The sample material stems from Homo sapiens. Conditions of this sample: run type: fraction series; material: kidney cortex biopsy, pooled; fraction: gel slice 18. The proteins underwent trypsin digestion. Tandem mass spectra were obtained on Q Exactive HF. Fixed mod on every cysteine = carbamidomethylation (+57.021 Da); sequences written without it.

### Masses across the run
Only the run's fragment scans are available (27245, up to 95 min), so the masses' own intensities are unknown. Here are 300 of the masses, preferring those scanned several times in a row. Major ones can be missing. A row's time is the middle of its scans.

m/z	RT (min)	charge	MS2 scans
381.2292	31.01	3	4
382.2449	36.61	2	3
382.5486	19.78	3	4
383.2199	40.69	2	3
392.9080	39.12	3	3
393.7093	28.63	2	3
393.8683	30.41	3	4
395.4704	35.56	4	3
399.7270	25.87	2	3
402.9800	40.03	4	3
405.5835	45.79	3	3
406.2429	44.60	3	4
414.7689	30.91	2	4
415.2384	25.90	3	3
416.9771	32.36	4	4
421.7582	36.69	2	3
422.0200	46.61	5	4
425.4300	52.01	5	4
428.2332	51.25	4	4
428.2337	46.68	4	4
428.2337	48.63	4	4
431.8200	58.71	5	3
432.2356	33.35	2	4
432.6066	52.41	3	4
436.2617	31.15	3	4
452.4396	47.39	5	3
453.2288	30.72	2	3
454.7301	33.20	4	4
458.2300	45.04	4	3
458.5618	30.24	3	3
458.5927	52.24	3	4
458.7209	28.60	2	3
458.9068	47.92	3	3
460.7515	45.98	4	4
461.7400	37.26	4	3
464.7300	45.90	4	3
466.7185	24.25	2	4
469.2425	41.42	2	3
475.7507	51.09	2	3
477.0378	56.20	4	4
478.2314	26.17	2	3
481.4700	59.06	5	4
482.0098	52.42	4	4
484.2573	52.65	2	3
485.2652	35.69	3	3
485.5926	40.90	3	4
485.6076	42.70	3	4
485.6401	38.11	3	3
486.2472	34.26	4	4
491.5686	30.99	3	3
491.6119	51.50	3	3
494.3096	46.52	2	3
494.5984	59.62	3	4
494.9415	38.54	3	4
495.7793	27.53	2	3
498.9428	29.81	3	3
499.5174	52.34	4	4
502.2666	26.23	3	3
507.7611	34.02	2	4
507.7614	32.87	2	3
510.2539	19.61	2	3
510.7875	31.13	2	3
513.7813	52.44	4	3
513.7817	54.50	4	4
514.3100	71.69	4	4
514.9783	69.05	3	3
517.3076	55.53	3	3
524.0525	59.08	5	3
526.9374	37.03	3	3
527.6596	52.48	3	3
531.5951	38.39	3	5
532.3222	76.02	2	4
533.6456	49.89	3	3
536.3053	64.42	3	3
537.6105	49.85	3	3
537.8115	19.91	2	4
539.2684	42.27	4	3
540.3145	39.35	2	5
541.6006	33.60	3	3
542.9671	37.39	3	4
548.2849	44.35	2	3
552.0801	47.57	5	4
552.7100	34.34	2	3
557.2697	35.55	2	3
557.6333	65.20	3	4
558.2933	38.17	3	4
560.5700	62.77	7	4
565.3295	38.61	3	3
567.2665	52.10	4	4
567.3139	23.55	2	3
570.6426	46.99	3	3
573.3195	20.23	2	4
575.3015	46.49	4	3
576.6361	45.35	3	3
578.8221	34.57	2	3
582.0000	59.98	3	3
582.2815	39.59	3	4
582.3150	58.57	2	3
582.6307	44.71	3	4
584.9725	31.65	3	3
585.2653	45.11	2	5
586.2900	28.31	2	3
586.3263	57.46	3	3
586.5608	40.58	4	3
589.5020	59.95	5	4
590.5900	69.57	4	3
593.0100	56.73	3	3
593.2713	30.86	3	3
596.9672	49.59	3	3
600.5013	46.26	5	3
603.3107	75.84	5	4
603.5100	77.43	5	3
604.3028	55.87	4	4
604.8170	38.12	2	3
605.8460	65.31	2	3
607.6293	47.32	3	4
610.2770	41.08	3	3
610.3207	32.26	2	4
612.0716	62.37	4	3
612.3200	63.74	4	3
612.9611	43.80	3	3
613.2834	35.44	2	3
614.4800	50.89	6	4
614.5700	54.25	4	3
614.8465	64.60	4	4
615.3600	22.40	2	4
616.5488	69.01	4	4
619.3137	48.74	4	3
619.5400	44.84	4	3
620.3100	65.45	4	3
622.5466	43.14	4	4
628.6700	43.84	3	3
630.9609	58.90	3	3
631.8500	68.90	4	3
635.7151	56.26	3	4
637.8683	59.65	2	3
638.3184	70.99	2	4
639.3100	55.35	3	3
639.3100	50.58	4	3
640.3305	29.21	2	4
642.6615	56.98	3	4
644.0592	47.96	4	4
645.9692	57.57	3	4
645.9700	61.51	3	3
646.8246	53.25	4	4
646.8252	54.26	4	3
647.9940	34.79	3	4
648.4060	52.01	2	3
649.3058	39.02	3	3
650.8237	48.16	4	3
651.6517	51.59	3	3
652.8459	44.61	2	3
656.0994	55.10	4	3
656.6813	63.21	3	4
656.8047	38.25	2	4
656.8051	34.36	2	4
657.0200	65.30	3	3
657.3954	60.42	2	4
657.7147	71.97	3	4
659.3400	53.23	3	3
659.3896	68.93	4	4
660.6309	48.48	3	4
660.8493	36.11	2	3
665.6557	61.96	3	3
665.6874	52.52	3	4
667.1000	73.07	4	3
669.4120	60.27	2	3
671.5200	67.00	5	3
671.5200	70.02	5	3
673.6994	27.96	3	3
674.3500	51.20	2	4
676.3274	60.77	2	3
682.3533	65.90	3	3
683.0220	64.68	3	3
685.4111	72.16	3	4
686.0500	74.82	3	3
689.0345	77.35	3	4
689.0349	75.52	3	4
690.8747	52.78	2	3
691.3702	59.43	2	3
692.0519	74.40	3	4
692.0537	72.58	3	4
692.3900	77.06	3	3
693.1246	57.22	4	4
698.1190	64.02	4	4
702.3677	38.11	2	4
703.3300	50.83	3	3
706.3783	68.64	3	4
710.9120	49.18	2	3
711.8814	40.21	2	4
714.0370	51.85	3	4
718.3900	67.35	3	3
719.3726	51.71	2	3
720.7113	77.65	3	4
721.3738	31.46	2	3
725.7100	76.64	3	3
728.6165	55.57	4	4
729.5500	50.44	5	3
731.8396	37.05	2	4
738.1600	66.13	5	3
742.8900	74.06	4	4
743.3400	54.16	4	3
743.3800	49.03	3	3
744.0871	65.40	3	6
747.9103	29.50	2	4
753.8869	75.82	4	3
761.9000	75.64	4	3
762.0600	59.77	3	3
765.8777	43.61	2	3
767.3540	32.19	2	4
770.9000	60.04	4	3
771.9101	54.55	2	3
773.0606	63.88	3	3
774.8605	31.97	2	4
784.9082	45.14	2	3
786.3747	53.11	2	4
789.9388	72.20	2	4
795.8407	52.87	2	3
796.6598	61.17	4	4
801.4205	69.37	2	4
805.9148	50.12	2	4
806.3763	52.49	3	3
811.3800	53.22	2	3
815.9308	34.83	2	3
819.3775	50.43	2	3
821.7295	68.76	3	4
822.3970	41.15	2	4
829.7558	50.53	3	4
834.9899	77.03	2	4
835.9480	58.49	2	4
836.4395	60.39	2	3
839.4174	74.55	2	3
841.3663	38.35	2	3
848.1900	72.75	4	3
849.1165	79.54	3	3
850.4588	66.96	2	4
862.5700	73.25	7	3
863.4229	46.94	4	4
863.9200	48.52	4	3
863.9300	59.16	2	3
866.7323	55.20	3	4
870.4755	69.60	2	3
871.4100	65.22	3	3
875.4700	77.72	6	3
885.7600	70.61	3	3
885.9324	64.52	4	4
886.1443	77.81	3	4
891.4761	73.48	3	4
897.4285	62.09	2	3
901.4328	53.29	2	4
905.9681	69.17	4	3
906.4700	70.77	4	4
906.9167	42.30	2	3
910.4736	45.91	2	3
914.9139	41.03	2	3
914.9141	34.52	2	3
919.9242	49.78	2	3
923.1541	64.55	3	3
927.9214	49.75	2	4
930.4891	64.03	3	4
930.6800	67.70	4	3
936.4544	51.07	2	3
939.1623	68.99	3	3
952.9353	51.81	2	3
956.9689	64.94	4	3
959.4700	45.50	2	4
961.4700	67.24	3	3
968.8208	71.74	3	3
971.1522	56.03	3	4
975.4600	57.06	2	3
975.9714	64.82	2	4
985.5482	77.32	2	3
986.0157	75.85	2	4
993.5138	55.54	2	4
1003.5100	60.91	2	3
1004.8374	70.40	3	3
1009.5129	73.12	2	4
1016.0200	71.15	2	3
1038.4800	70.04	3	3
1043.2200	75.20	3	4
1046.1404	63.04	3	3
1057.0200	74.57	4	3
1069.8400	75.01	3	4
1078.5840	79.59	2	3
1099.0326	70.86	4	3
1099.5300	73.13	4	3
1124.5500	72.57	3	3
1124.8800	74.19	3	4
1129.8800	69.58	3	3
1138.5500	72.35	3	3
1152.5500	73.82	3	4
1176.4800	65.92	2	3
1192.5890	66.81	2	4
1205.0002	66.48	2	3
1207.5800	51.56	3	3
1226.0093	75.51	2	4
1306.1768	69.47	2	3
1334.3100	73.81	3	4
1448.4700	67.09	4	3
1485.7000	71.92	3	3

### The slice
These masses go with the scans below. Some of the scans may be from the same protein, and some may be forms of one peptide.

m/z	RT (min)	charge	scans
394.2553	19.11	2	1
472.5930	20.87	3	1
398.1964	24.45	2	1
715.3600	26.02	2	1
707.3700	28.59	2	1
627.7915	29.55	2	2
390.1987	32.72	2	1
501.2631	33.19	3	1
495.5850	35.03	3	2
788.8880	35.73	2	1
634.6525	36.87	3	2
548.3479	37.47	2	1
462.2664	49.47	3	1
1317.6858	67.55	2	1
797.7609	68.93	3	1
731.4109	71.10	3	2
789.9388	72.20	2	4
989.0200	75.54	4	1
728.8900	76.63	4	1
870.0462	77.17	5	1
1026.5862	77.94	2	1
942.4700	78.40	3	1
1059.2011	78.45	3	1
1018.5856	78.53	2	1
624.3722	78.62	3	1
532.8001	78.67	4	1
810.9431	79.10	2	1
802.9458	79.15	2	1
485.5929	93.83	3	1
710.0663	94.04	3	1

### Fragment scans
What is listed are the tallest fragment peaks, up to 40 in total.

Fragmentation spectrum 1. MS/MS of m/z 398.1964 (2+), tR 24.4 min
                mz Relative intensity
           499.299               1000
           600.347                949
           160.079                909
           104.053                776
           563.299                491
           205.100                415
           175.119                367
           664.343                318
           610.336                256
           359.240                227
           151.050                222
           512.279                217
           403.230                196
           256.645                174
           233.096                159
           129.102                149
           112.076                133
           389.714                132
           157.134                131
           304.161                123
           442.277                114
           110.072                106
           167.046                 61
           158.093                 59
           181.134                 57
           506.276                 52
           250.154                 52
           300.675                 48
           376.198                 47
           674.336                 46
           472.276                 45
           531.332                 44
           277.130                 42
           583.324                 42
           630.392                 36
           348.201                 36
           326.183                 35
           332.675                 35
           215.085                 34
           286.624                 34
ID: MTGM(+15.99)ALR
Posterior probability: 0.99
From: Mitochondrial dicarboxylate carrier (SLC25A10, Q9UBX3)
Peak identities: {"104.053": "imm. M", "158.093": "y1-17", "175.119": "y1", "205.100": "a2", "215.085": "b2-18", "233.096": "b2", "300.675": "y6-64^2", "332.675": "y6^2", "359.240": "y3", "442.277": "y4-64", "499.299": "y5-64", "506.276": "y4", "563.299": "y5", "600.347": "y6-64", "664.343": "y6"}

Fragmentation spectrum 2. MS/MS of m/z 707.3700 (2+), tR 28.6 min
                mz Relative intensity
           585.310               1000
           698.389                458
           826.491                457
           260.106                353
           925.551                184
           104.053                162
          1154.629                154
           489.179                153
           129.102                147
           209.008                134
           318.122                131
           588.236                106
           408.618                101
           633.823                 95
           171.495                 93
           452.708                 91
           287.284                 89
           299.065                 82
ID: MQNDVKLPQGQR
Posterior probability: 0.90
From: Mitochondrial dicarboxylate carrier (SLC25A10, Q9UBX3)
Peak identities: {"104.053": "imm. M", "260.106": "b2", "489.179": "b4", "585.310": "y5", "588.236": "b5", "698.389": "y6", "826.491": "y7", "925.551": "y8", "1154.629": "y10"}

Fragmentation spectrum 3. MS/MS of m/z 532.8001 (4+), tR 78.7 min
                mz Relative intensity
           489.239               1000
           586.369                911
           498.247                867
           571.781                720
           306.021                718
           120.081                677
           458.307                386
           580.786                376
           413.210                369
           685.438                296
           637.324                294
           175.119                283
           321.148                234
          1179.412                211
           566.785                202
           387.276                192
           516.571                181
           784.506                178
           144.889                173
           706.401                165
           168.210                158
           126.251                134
ID: HHHTQIASTFIAVVQAIVR
Posterior probability: 0.99
From: Glutathione hydrolase 1 proenzyme (GGT1, P19440) (or a close relative)
Peak identities: {"120.081": "imm. F", "175.119": "y1", "321.148": "b5^2", "387.276": "y3", "413.210": "b7^2", "458.307": "y4", "498.247": "b9-18^2", "571.781": "b10-18^2", "580.786": "b10^2", "586.369": "y5", "637.324": "b11^2", "685.438": "y6", "784.506": "y7"}

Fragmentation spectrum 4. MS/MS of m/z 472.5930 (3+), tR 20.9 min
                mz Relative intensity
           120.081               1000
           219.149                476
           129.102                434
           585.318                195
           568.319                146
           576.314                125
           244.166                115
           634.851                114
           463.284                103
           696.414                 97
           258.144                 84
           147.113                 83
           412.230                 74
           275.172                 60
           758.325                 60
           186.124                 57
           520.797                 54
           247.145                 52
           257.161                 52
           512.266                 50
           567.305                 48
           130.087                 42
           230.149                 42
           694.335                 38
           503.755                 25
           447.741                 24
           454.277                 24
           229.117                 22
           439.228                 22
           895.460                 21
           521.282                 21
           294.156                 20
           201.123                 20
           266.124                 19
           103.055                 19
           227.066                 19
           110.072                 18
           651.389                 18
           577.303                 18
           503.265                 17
ID: FVEDTKKGVHQK
Posterior probability: 0.99
From: Carbonyl reductase [NADPH] 1 (CBR1, P16152)
Peak identities: {"110.072": "imm. H", "120.081": "imm. F", "129.102": "y1-18", "130.087": "y1-17", "147.113": "y1", "186.124": "int KG", "201.123": "int VE-28", "219.149": "a2", "229.117": "int VE", "230.149": "int TK", "247.145": "b2", "257.161": "y2-18", "258.144": "y2-17", "266.124": "int HQ", "275.172": "y2", "294.156": "int GVH", "412.230": "y3", "454.277": "y8-18^2", "463.284": "y8^2", "520.797": "y9^2", "568.319": "y5", "576.314": "y10-18^2", "585.318": "y10^2", "634.851": "y11^2", "696.414": "y6"}

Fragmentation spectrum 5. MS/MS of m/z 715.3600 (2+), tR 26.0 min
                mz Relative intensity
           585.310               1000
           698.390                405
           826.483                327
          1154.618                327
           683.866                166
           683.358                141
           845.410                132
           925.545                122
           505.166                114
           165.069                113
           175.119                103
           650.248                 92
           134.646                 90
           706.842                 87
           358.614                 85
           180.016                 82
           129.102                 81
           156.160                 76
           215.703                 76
Compared with scan 2, the neutral mass is about 15.98 Da heavier. Shared peaks include scan 2's y5, y6, y7, y8 and y10. Shifted by that mass: that scan's b4 to 505.166.
ID: M(+15.99)QNDVKLPQGQR
Posterior probability: 0.90
From: Mitochondrial dicarboxylate carrier (SLC25A10, Q9UBX3)
Peak identities: {"175.119": "y1", "505.166": "b4", "585.310": "y5", "683.358": "parent-64^2", "683.866": "parent-64^2+i", "698.390": "y6", "706.842": "parent-17^2", "826.483": "y7", "845.410": "b7", "925.545": "y8", "1154.618": "y10"}

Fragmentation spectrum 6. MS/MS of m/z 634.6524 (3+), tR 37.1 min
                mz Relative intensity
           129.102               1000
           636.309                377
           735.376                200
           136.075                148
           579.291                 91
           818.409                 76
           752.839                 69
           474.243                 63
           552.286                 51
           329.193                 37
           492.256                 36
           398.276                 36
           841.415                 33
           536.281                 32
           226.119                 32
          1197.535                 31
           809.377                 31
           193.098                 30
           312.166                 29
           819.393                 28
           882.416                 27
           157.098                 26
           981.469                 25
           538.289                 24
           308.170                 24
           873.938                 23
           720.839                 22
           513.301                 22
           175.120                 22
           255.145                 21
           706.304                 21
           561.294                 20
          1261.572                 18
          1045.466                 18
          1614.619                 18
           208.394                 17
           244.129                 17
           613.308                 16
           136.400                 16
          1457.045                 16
ID: GVKIDKTDYM(+15.99)VGSYGPR
Posterior probability: 0.99
From: Rho GDP-dissociation inhibitor 1 (ARHGDIA, P52565)
Peak identities: {"129.102": "a2", "136.075": "imm. Y", "157.098": "b2", "175.120": "y1", "244.129": "int DK", "255.145": "y2-17", "312.166": "y3-17", "329.193": "y3", "398.276": "b4", "474.243": "y4-18", "492.256": "y4", "513.301": "b5", "579.291": "y5", "636.309": "y6", "720.839": "y13-64^2", "735.376": "y7", "752.839": "y13^2", "809.377": "y14^2", "882.416": "y8", "1045.466": "y9", "1261.572": "y11"}

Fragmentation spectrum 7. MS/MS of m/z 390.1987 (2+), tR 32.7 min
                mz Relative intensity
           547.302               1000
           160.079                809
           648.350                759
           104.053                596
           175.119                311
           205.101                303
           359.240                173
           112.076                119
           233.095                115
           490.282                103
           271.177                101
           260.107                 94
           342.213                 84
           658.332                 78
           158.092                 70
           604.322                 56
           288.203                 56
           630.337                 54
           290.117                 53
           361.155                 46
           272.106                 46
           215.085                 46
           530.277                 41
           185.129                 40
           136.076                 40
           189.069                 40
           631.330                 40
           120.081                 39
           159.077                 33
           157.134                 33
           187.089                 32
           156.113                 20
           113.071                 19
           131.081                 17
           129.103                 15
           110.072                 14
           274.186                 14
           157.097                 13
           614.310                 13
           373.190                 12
Compared with scan 1, the neutral mass is about 16.00 Da lighter. The peaks in common include scan 1's b2, y1 and y3. Shifted by that mass: that scan's y4 to 490.282, y5 to 547.302, y6 to 648.350.
ID: MTGMALR
Posterior probability: 0.99
From: Mitochondrial dicarboxylate carrier (SLC25A10, Q9UBX3)
Peak identities: {"104.053": "imm. M", "131.081": "int TG-28", "157.134": "int AL-28", "158.092": "y1-17", "159.077": "int TG", "175.119": "y1", "185.129": "int AL", "189.069": "int GM", "205.101": "a2", "215.085": "b2-18", "233.095": "b2", "260.107": "int GMA", "271.177": "y2-17", "272.106": "b3-18", "288.203": "y2", "290.117": "b3", "342.213": "y3-17", "359.240": "y3", "361.155": "int TGMA", "373.190": "int GMAL", "490.282": "y4", "530.277": "y5-17", "547.302": "y5", "630.337": "y6-18", "631.330": "y6-17", "648.350": "y6"}

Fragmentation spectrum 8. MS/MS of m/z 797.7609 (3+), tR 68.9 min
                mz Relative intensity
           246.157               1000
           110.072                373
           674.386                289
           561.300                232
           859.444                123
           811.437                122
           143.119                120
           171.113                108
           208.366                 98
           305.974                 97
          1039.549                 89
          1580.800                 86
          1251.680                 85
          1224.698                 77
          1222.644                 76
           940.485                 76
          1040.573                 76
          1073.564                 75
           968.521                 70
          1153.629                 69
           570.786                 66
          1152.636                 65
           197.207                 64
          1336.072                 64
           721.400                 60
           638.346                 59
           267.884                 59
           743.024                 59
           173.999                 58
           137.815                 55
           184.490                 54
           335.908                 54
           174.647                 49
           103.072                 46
ID: NDLLQRLDALVAEEHLTVDAR
Posterior probability: 0.90
From: ADP-sugar pyrophosphatase (NUDT5, Q9UKK9)
Peak identities: {"110.072": "imm. H", "143.119": "int VA-28", "171.113": "int VA", "246.157": "y2", "561.300": "y5", "570.786": "y10^2", "674.386": "y6", "721.400": "y19^3", "811.437": "y7", "859.444": "b15^2", "940.485": "y8", "968.521": "b8", "1039.549": "b9", "1073.564": "b19^2", "1152.636": "b10", "1580.800": "b14"}

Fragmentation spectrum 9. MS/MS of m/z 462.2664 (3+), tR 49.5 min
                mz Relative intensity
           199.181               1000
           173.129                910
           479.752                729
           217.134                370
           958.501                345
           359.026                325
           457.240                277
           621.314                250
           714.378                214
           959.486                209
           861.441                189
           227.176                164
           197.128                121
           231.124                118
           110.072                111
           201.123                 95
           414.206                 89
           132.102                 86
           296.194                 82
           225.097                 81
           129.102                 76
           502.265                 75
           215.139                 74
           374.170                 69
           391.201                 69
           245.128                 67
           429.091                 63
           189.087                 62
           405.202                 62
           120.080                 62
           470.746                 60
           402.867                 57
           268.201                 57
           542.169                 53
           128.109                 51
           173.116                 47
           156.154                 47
ID: LLTVPFEKHSTL
Posterior probability: 0.99
From: 6-phosphogluconolactonase (PGLS, O95336)
Peak identities: {"110.072": "imm. H", "120.080": "imm. F", "132.102": "y1", "173.129": "int TV-28", "189.087": "int ST", "197.128": "int VP", "199.181": "a2", "201.123": "int TV", "215.139": "y2-18", "217.134": "int PF-28", "225.097": "int HS", "227.176": "b2", "245.128": "int PF", "374.170": "int PFE", "457.240": "y4", "470.746": "y8-18^2", "479.752": "y8^2", "502.265": "int PFEK", "714.378": "y6", "861.441": "y7", "958.501": "y8"}

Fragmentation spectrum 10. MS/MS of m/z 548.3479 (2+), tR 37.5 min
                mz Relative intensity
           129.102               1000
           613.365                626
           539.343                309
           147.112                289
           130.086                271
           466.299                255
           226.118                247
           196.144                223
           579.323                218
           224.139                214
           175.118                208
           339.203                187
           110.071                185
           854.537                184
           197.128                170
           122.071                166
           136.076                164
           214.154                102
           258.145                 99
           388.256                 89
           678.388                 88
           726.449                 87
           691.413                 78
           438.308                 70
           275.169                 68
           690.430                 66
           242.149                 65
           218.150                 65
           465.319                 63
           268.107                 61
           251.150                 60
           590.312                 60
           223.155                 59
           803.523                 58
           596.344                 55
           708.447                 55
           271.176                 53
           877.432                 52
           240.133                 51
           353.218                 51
ID: QLKLPQIQK
Posterior probability: 0.99
From: Charged multivesicular body protein 2a (CHMP2A, O43633)
Peak identities: {"129.102": "y1-18", "130.086": "y1-17", "147.112": "y1", "214.154": "a2", "224.139": "b2-18", "226.118": "int PQ", "242.149": "b2", "258.145": "y2-17", "275.169": "y2", "339.203": "int LPQ", "353.218": "b3-17", "388.256": "y3", "465.319": "b4-18", "466.299": "b4-17", "539.343": "parent-18^2", "596.344": "y5-17", "613.365": "y5", "690.430": "b6-18", "691.413": "b6-17", "708.447": "b6", "726.449": "y6", "803.523": "b7-18", "854.537": "y7"}

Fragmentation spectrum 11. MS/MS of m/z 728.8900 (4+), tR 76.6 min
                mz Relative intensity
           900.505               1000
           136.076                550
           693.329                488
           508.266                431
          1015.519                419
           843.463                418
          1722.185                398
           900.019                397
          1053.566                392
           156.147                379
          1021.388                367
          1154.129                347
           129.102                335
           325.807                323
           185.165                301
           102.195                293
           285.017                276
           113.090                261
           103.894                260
ID: MTGMALRVVRTDGILALYSGLSASLCR with an M+1 precursor
Posterior probability: 0.60
From: Mitochondrial dicarboxylate carrier (SLC25A10, Q9UBX3), if the peptide is right
Peak identities: {"136.076": "imm. Y", "693.329": "y6", "843.463": "b16^2", "900.019": "b17^2", "1053.566": "b20^2", "1154.129": "y21^2"}

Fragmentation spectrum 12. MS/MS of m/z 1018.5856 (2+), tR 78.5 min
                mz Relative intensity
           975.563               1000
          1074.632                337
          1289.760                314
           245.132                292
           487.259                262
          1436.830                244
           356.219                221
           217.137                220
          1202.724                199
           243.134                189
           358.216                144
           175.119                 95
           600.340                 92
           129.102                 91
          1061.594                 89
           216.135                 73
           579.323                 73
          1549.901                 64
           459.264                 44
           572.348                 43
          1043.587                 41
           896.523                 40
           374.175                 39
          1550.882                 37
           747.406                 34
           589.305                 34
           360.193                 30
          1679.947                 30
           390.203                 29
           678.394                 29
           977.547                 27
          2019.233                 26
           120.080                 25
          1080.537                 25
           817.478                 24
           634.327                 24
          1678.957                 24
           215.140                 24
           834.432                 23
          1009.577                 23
ID: MILELFSKVPSLVGSFIR
Posterior probability: 0.99
From: Glutathione S-transferase omega-1 (GSTO1, P78417)
Peak identities: {"120.080": "imm. F", "175.119": "y1", "215.140": "int LE-28", "216.135": "int SK", "217.137": "a2", "243.134": "int LE", "245.132": "b2", "356.219": "int ILE", "358.216": "b3", "390.203": "int ELF", "459.264": "a4", "487.259": "b4", "572.348": "a5", "579.323": "y5", "600.340": "b5", "678.394": "y6", "747.406": "b6", "834.432": "b7", "896.523": "y16^2", "975.563": "y9", "1009.577": "parent-18^2", "1043.587": "b9-18", "1061.594": "b9", "1074.632": "y10", "1202.724": "y11", "1289.760": "y12", "1436.830": "y13", "1549.901": "y14", "1678.957": "y15", "1679.947": "y15+i"}

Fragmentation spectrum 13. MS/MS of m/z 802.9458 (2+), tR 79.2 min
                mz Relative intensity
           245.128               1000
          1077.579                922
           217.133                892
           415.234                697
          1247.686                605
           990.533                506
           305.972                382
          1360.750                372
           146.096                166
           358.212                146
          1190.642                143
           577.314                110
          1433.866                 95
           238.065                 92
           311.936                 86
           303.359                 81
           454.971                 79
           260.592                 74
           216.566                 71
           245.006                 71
ID: (+26.02)-FALGLSGGSLVSMLAR
Posterior probability: 0.40
From: 6-phosphogluconolactonase (PGLS, O95336), if the peptide is right
Peak identities: {"146.096": "a1", "217.133": "a2", "245.128": "b2", "358.212": "b3", "415.234": "b4", "577.314": "y5", "990.533": "y10", "1077.579": "y11", "1190.642": "y12", "1247.686": "y13", "1360.750": "y14"}

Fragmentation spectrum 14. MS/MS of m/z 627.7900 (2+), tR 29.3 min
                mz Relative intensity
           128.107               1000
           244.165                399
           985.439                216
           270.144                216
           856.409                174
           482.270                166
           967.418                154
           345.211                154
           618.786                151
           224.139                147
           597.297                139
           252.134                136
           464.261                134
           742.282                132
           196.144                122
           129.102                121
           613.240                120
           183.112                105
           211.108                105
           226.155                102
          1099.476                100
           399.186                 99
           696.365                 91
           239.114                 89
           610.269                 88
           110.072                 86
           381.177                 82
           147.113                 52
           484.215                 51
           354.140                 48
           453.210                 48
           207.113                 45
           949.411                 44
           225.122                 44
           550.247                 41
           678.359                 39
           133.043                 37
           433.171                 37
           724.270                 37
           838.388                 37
ID: (+42.01)-LNECVDHTPK
Posterior probability: 0.85
From: Glutathione S-transferase omega-1 (GSTO1, P78417)
Peak identities: {"110.072": "imm. H", "128.107": "a1", "129.102": "y1-18", "133.043": "imm. C(cam)", "147.113": "y1", "226.155": "y2-18", "239.114": "int HT", "244.165": "y2", "252.134": "b2-18", "270.144": "b2", "345.211": "y3", "354.140": "int DHT", "381.177": "b3-18", "399.186": "b3", "453.210": "int VDHT", "464.261": "y4-18", "482.270": "y4", "484.215": "y8-18^2", "550.247": "y9^2", "597.297": "y5", "618.786": "parent-18^2", "678.359": "y6-18", "696.365": "y6", "838.388": "y7-18", "856.409": "y7", "967.418": "y8-18", "985.439": "y8", "1099.476": "y9"}

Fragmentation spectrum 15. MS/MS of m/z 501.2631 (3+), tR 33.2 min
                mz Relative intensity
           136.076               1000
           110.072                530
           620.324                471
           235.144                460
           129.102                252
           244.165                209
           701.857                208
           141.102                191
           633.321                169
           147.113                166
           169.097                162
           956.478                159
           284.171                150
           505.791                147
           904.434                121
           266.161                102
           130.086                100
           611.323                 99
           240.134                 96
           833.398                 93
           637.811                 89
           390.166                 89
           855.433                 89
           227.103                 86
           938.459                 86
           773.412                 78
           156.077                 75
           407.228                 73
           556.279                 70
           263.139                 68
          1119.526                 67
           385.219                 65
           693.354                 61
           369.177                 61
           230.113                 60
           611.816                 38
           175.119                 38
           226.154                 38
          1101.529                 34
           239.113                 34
ID: VYGGDDRIGALTHK
Posterior probability: 0.90
From: Hydroxyacylglutathione hydrolase, mitochondrial (HAGH, Q16775)
Peak identities: {"110.072": "imm. H", "129.102": "y1-18", "130.086": "y1-17", "136.076": "imm. Y", "147.113": "y1", "235.144": "a2", "239.113": "int TH", "263.139": "b2", "266.161": "y2-18", "284.171": "y2", "385.219": "y3", "505.791": "y9^2", "611.323": "y12-18^2", "611.816": "y12-17^2", "620.324": "y12^2", "701.857": "y13^2"}

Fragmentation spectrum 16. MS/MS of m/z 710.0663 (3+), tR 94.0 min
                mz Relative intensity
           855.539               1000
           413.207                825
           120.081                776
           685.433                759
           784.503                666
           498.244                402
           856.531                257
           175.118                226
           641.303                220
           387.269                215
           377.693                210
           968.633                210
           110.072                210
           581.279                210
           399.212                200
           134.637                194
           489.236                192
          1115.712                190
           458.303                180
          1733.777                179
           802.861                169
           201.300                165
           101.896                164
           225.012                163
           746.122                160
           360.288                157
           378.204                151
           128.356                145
The same neutral mass as scan 3, in a different charge state, but 15 min later. Recurring here: scan 3's b7^2, y1, y3, y4, y6 and y7.
ID: HHHTQIASTFIAVVQAIVR
Posterior probability: 0.99
From: Glutathione hydrolase 1 proenzyme (GGT1, P19440) (or a close relative)
Peak identities: {"110.072": "imm. H", "120.081": "imm. F", "175.118": "y1", "377.693": "b6^2", "387.269": "y3", "413.207": "b7^2", "458.303": "y4", "498.244": "b9-18^2", "641.303": "b5", "685.433": "y6", "784.503": "y7", "855.539": "y8", "968.633": "y9", "1115.712": "y10"}

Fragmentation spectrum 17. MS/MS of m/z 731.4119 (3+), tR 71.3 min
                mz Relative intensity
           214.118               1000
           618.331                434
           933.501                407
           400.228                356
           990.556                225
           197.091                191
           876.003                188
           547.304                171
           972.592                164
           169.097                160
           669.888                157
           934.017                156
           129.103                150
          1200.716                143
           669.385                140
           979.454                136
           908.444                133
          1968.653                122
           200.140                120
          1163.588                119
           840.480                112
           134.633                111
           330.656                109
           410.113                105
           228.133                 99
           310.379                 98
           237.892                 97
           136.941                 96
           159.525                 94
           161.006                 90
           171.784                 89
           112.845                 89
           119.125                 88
ID: VNLDALTQHLDKILAFPQR
Posterior probability: 0.99
From: sn-1-specific diacylglycerol lipase ABHD11 (ABHD11, Q8NFV4)
Peak identities: {"197.091": "b2-17", "200.140": "int NL-28", "214.118": "b2", "228.133": "int NL", "400.228": "y3", "547.304": "y4", "618.331": "y5", "669.385": "y11^2", "669.888": "y11^2+i", "840.480": "y14^2", "876.003": "y15^2", "933.501": "y16^2", "972.592": "y8", "1200.716": "y10"}

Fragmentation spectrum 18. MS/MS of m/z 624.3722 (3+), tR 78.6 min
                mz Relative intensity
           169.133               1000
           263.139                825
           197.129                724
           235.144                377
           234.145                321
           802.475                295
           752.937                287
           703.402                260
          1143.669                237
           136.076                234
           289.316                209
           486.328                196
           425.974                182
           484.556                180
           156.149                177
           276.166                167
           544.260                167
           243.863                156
ID: LGPVVYVLDLADRLISK
Posterior probability: 0.90
From: E3 ubiquitin-protein ligase MARCHF5 (MARCHF5, Q9NX47)
Peak identities: {"136.076": "imm. Y", "234.145": "y2", "703.402": "y12^2", "752.937": "y13^2", "802.475": "y7", "1143.669": "y10"}

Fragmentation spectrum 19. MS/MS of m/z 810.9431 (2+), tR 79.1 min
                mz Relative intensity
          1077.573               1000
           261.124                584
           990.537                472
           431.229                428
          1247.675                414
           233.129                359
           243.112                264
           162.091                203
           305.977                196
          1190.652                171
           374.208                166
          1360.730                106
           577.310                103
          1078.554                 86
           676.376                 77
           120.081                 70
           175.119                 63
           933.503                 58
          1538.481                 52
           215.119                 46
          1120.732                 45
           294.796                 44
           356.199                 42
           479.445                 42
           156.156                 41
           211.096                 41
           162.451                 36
ID: (+42.01)-FALGLSGGSLVSMLAR
Posterior probability: 0.85
From: 6-phosphogluconolactonase (PGLS, O95336)
Peak identities: {"120.081": "imm. F", "162.091": "a1", "175.119": "y1", "233.129": "a2", "243.112": "b2-18", "261.124": "b2", "356.199": "b3-18", "374.208": "b3", "431.229": "b4", "577.310": "y5", "676.376": "y6", "933.503": "y9", "990.537": "y10", "1077.573": "y11", "1190.652": "y12", "1247.675": "y13"}

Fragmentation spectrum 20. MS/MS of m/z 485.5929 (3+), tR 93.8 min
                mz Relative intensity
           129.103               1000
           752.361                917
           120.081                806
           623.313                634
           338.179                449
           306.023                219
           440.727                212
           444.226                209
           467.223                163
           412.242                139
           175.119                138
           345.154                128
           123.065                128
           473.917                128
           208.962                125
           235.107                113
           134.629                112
ID: QSFVLKEGVEYR
Posterior probability: 0.99
From: Rho GDP-dissociation inhibitor 1 (ARHGDIA, P52565)
Peak identities: {"120.081": "imm. F", "175.119": "y1", "235.107": "int SF", "338.179": "y2", "345.154": "b3-18", "440.727": "y7^2", "444.226": "b4-18", "467.223": "y3", "623.313": "y5", "752.361": "y6"}

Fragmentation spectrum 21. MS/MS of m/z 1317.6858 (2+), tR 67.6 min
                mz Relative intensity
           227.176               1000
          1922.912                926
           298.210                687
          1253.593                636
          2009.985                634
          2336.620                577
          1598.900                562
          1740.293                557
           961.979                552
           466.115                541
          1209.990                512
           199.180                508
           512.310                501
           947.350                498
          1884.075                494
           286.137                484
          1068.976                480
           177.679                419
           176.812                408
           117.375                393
ID: LIAVDISPVESTGVSHFATYVAAMR
Posterior probability: 0.90
From: sn-1-specific diacylglycerol lipase ABHD11 (ABHD11, Q8NFV4)
Peak identities: {"199.180": "a2", "227.176": "b2", "298.210": "b3", "512.310": "b5", "961.979": "y18^2", "1253.593": "y11", "1922.912": "y18", "2009.985": "y19"}

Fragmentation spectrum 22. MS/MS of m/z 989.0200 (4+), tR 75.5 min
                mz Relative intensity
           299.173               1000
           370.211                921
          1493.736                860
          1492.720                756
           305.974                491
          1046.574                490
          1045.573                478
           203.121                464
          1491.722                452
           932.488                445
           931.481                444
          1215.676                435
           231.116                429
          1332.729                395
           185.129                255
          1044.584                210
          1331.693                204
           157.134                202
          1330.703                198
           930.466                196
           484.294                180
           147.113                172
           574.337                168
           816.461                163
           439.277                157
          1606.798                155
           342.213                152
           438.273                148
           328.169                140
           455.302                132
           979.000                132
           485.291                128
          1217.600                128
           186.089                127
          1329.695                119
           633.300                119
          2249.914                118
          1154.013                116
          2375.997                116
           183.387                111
ID: unknown

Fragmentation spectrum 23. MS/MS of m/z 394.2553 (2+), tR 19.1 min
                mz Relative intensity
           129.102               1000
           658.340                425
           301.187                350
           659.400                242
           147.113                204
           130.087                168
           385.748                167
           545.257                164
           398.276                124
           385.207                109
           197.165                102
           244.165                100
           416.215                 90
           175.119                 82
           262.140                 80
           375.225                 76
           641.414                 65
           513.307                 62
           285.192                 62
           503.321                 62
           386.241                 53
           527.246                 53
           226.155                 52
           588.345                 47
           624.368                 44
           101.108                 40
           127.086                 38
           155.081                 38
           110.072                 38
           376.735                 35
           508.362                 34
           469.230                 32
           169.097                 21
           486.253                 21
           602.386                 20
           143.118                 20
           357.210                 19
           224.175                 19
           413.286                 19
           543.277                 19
ID: KGVKIDK
Posterior probability: 0.99
From: Rho GDP-dissociation inhibitor 1 (ARHGDIA, P52565)
Peak identities: {"101.108": "a1", "129.102": "y1-18", "130.087": "y1-17", "147.113": "y1", "169.097": "b2-17", "262.140": "y2", "285.192": "b3", "357.210": "y3-18", "375.225": "y3", "385.748": "parent-17^2", "398.276": "int GVKI", "413.286": "b4", "503.321": "y4", "508.362": "b5-18", "602.386": "y5", "624.368": "b6-17", "659.400": "y6"}

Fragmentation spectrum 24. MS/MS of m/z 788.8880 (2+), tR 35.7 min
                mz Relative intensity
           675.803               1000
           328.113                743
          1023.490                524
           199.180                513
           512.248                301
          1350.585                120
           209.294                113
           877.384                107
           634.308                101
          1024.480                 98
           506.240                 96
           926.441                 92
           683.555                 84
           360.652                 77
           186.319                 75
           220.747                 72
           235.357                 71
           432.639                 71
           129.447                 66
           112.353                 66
ID: LLPDDPYEKACQK
Posterior probability: 0.90
From: Glutathione S-transferase omega-1 (GSTO1, P78417)
Peak identities: {"199.180": "a2", "328.113": "int PDD", "506.240": "y4", "512.248": "y8^2", "675.803": "y11^2", "926.441": "y7", "1023.490": "y8", "1350.585": "y11"}

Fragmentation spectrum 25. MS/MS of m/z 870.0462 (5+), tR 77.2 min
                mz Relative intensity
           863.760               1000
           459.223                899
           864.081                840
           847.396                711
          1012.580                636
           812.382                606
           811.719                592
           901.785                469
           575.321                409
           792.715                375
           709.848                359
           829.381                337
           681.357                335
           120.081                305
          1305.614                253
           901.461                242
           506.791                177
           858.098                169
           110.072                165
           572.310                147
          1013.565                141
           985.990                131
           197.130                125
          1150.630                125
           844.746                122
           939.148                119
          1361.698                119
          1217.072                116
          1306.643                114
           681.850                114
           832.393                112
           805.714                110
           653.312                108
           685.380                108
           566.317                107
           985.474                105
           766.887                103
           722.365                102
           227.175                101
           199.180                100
ID: QAFQGDSIPVFDLLILGVGPDGHTCSLFPDHPLLQEREK
Posterior probability: 0.90
From: 6-phosphogluconolactonase (PGLS, O95336)
Peak identities: {"110.072": "imm. H", "120.081": "imm. F", "199.180": "int LL-28", "227.175": "int LL", "459.223": "int PVFD", "506.791": "y8^2", "566.317": "y9-18^2", "572.310": "int PVFDL", "575.321": "y9^2", "681.357": "y11^2", "792.715": "y20^3", "811.719": "y21^3", "829.381": "b8-18", "844.746": "y22^3", "847.396": "b8", "863.760": "y23^3", "901.461": "y24^3", "939.148": "y25^3", "985.474": "y16^2", "1012.580": "y8", "1217.072": "y21^2", "1305.614": "b12", "1361.698": "y11"}

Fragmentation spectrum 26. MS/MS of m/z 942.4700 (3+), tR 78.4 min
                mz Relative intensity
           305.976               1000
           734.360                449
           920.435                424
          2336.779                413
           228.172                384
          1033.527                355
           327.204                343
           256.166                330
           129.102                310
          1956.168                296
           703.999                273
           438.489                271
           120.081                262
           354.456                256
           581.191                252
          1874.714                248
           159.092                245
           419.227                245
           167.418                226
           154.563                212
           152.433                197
ID: KTTFFGGNSISM(+15.99)IDYLIWPWFER with an M+1 precursor
Posterior probability: 0.55
From: Glutathione S-transferase omega-1 (GSTO1, P78417), if the peptide is right
Peak identities: {"120.081": "imm. F", "159.092": "imm. W", "734.360": "y5", "920.435": "y6", "1033.527": "y7"}

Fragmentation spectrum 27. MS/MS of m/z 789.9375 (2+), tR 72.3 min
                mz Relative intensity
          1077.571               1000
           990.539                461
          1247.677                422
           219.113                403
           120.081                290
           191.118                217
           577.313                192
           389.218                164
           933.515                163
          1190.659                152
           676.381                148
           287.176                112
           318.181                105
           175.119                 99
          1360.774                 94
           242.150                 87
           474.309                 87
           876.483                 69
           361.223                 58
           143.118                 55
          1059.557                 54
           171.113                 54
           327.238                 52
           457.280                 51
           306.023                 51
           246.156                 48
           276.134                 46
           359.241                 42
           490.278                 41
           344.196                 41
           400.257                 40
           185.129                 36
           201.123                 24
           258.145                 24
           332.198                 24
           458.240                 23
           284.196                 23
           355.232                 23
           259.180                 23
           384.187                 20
Against scan 19, this peptide measures about 42.01 Da lighter. Recurring here: scan 19's y1, y5, y6, y9, y10, y11, y12 and y13. Shifted by that mass: scan 19's b2 to 219.113, b3 to 332.198, b4 to 389.218.
ID: FALGLSGGSLVSMLAR
Posterior probability: 0.99
From: 6-phosphogluconolactonase (PGLS, O95336)
Peak identities: {"120.081": "imm. F", "143.118": "int LG-28", "171.113": "int LG", "175.119": "y1", "185.129": "int AL", "191.118": "a2", "201.123": "int LS", "219.113": "b2", "242.150": "int ALG", "246.156": "y2", "258.145": "int GLS", "284.196": "int LGL", "332.198": "b3", "355.232": "int ALGL", "359.241": "y3", "361.223": "a4", "389.218": "b4", "490.278": "y4", "577.313": "y5", "676.381": "y6", "933.515": "y9", "990.539": "y10", "1059.557": "y11-18", "1077.571": "y11", "1190.659": "y12", "1247.677": "y13", "1360.774": "y14"}

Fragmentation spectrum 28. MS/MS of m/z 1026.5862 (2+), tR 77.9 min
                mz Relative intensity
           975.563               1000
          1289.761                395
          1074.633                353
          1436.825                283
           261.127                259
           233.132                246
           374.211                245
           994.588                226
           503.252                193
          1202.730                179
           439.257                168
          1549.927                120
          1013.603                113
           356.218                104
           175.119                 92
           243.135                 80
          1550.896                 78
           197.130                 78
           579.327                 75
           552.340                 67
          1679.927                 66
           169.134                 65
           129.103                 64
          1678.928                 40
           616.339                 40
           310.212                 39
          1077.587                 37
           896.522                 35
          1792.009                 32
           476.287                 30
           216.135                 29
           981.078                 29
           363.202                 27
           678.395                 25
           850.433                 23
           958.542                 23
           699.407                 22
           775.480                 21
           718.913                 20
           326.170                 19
Compared with scan 12, the neutral mass is about 16.00 Da heavier. Recurring here: that scan's y6, y9, y10, y11, y12, y13, y14 and y16^2. Moved by the same mass: scan 12's b2 to 261.127, b3 to 374.211, b4 to 503.252, b5 to 616.339, b7 to 850.433.
ID: M(+15.99)ILELFSKVPSLVGSFIR
Posterior probability: 0.99
From: Glutathione S-transferase omega-1 (GSTO1, P78417)
Peak identities: {"175.119": "y1", "197.130": "b2-64", "216.135": "int SK", "233.132": "a2", "243.135": "int LE", "261.127": "b2", "310.212": "b3-64", "356.218": "int ILE", "363.202": "int FSK", "374.211": "b3", "439.257": "b4-64", "476.287": "int LFSK", "503.252": "b4", "552.340": "b5-64", "579.327": "y5", "616.339": "b5", "678.395": "y6", "699.407": "b6-64", "718.913": "y13^2", "850.433": "b7", "896.522": "y16^2", "958.542": "y9-17", "975.563": "y9", "994.588": "parent-64^2", "1013.603": "b9-64", "1074.633": "y10", "1202.730": "y11", "1289.761": "y12", "1436.825": "y13", "1549.927": "y14"}

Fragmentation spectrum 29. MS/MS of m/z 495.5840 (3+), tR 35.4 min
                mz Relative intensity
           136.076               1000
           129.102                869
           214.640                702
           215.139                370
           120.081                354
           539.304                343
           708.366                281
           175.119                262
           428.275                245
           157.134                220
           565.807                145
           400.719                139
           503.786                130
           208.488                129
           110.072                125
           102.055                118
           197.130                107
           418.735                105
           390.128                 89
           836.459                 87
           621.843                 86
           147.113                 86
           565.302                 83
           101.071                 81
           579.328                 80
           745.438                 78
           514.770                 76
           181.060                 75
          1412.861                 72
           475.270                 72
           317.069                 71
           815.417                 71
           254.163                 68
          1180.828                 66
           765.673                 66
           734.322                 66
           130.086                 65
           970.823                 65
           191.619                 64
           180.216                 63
ID: EDYAGLKEEFRK
Posterior probability: 0.99
From: Glutathione S-transferase omega-1 (GSTO1, P78417)
Peak identities: {"102.055": "a1", "120.081": "imm. F", "129.102": "y1-18", "130.086": "y1-17", "136.076": "imm. Y", "147.113": "y1", "390.128": "b3-18", "418.735": "y6^2", "475.270": "y7^2", "503.786": "y8^2", "539.304": "y9^2", "579.328": "y4", "708.366": "y5", "836.459": "y6"}

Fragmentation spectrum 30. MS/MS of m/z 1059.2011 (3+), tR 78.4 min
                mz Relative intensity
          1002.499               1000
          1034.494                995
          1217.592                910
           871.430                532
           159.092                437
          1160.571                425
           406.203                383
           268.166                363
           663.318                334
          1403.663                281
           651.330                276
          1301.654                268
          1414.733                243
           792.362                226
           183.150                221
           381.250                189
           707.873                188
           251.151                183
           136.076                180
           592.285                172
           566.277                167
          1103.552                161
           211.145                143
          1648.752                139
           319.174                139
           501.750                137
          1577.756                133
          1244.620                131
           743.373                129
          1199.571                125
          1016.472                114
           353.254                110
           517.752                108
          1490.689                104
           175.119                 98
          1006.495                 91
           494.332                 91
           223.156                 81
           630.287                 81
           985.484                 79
ID: HLYDTLQYPIGLIASSWGGTPIEAWSSGR
Posterior probability: 0.99
From: Sialate O-acetylesterase (SIAE, Q9HAT2)
Peak identities: {"136.076": "imm. Y", "159.092": "imm. W", "175.119": "y1", "183.150": "int PI-28", "211.145": "int PI", "223.156": "a2", "251.151": "b2", "268.166": "int PIG", "319.174": "y3", "381.250": "int PIGL", "406.203": "y4", "494.332": "int PIGLI", "501.750": "y9^2", "517.752": "b8^2", "566.277": "b9^2", "592.285": "y5", "630.287": "b5", "651.330": "b11^2", "663.318": "y6", "707.873": "b12^2", "743.373": "b6", "792.362": "y7", "871.430": "b7", "985.484": "y9-17", "1002.499": "y9", "1006.495": "a8", "1016.472": "b8-18", "1034.494": "b8", "1103.552": "y10", "1160.571": "y11", "1199.571": "y12-18", "1217.592": "y12", "1244.620": "b10", "1301.654": "b11", "1403.663": "y13", "1414.733": "b12", "1490.689": "y14", "1577.756": "y15", "1648.752": "y16"}

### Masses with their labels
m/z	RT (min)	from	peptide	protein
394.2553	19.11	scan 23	KGVKIDK	ARHGDIA
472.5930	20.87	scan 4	FVEDTKKGVHQK	CBR1
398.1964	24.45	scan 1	MTGM(+15.99)ALR	SLC25A10
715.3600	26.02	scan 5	M(+15.99)QNDVKLPQGQR	SLC25A10
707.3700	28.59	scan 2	MQNDVKLPQGQR	SLC25A10
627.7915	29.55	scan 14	(+42.01)-LNECVDHTPK	GSTO1
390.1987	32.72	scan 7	MTGMALR	SLC25A10
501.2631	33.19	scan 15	VYGGDDRIGALTHK	HAGH
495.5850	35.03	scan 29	EDYAGLKEEFRK	GSTO1
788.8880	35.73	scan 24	LLPDDPYEKACQK	GSTO1
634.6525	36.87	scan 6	GVKIDKTDYM(+15.99)VGSYGPR	ARHGDIA
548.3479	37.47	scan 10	QLKLPQIQK	CHMP2A
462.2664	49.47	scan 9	LLTVPFEKHSTL	PGLS
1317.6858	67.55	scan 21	LIAVDISPVESTGVSHFATYVAAMR	ABHD11
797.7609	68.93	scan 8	NDLLQRLDALVAEEHLTVDAR	NUDT5
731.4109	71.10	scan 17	VNLDALTQHLDKILAFPQR	ABHD11
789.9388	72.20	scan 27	FALGLSGGSLVSMLAR	PGLS
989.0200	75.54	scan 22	unlabelled	-
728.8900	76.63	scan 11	MTGMALRVVRTDGILALYSGLSASLCR with an M+1 precursor (uncertain)	SLC25A10, if the peptide is right
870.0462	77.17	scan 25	QAFQGDSIPVFDLLILGVGPDGHTCSLFPDHPLLQEREK	PGLS
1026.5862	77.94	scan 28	M(+15.99)ILELFSKVPSLVGSFIR	GSTO1
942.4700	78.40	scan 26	KTTFFGGNSISM(+15.99)IDYLIWPWFER with an M+1 precursor (uncertain)	GSTO1, if the peptide is right
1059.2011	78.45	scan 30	HLYDTLQYPIGLIASSWGGTPIEAWSSGR	SIAE
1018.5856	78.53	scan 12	MILELFSKVPSLVGSFIR	GSTO1
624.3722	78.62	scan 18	LGPVVYVLDLADRLISK	MARCHF5
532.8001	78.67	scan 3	HHHTQIASTFIAVVQAIVR	GGT1 (or a close relative)
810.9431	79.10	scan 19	(+42.01)-FALGLSGGSLVSMLAR	PGLS
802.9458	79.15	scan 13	(+26.02)-FALGLSGGSLVSMLAR (only a guess)	PGLS, if the peptide is right
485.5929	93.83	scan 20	QSFVLKEGVEYR	ARHGDIA
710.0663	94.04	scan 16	HHHTQIASTFIAVVQAIVR	GGT1 (or a close relative)

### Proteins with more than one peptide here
- Scans 1, 2, 5 and 7: 2 peptides of Mitochondrial dicarboxylate carrier (SLC25A10, Q9UBX3). These scans cover residues 44-50 and 127-138 of its 287 residues. Scan 11 may belong here too.
- Scans 6, 20 and 23: 3 peptides of Rho GDP-dissociation inhibitor 1 (ARHGDIA, P52565). These scans cover residues 100-111 and 135-152 of its 204 residues.
- Scans 9, 19, 25 and 27: 3 peptides of 6-phosphogluconolactonase (PGLS, O95336). These scans cover residues 41-56, 132-170 and 247-258 of its 258 residues. Scan 13 may belong here too.
- Scans 12, 14, 24, 28 and 29: 4 peptides of Glutathione S-transferase omega-1 (GSTO1, P78417). These scans cover residues 102-132, 137-148 and 189-198 of its 241 residues. Scan 26 may belong here too.
- Scans 17 and 21: 2 peptides of sn-1-specific diacylglycerol lipase ABHD11 (ABHD11, Q8NFV4). These scans cover residues 152-176 and 225-243 of its 306 residues.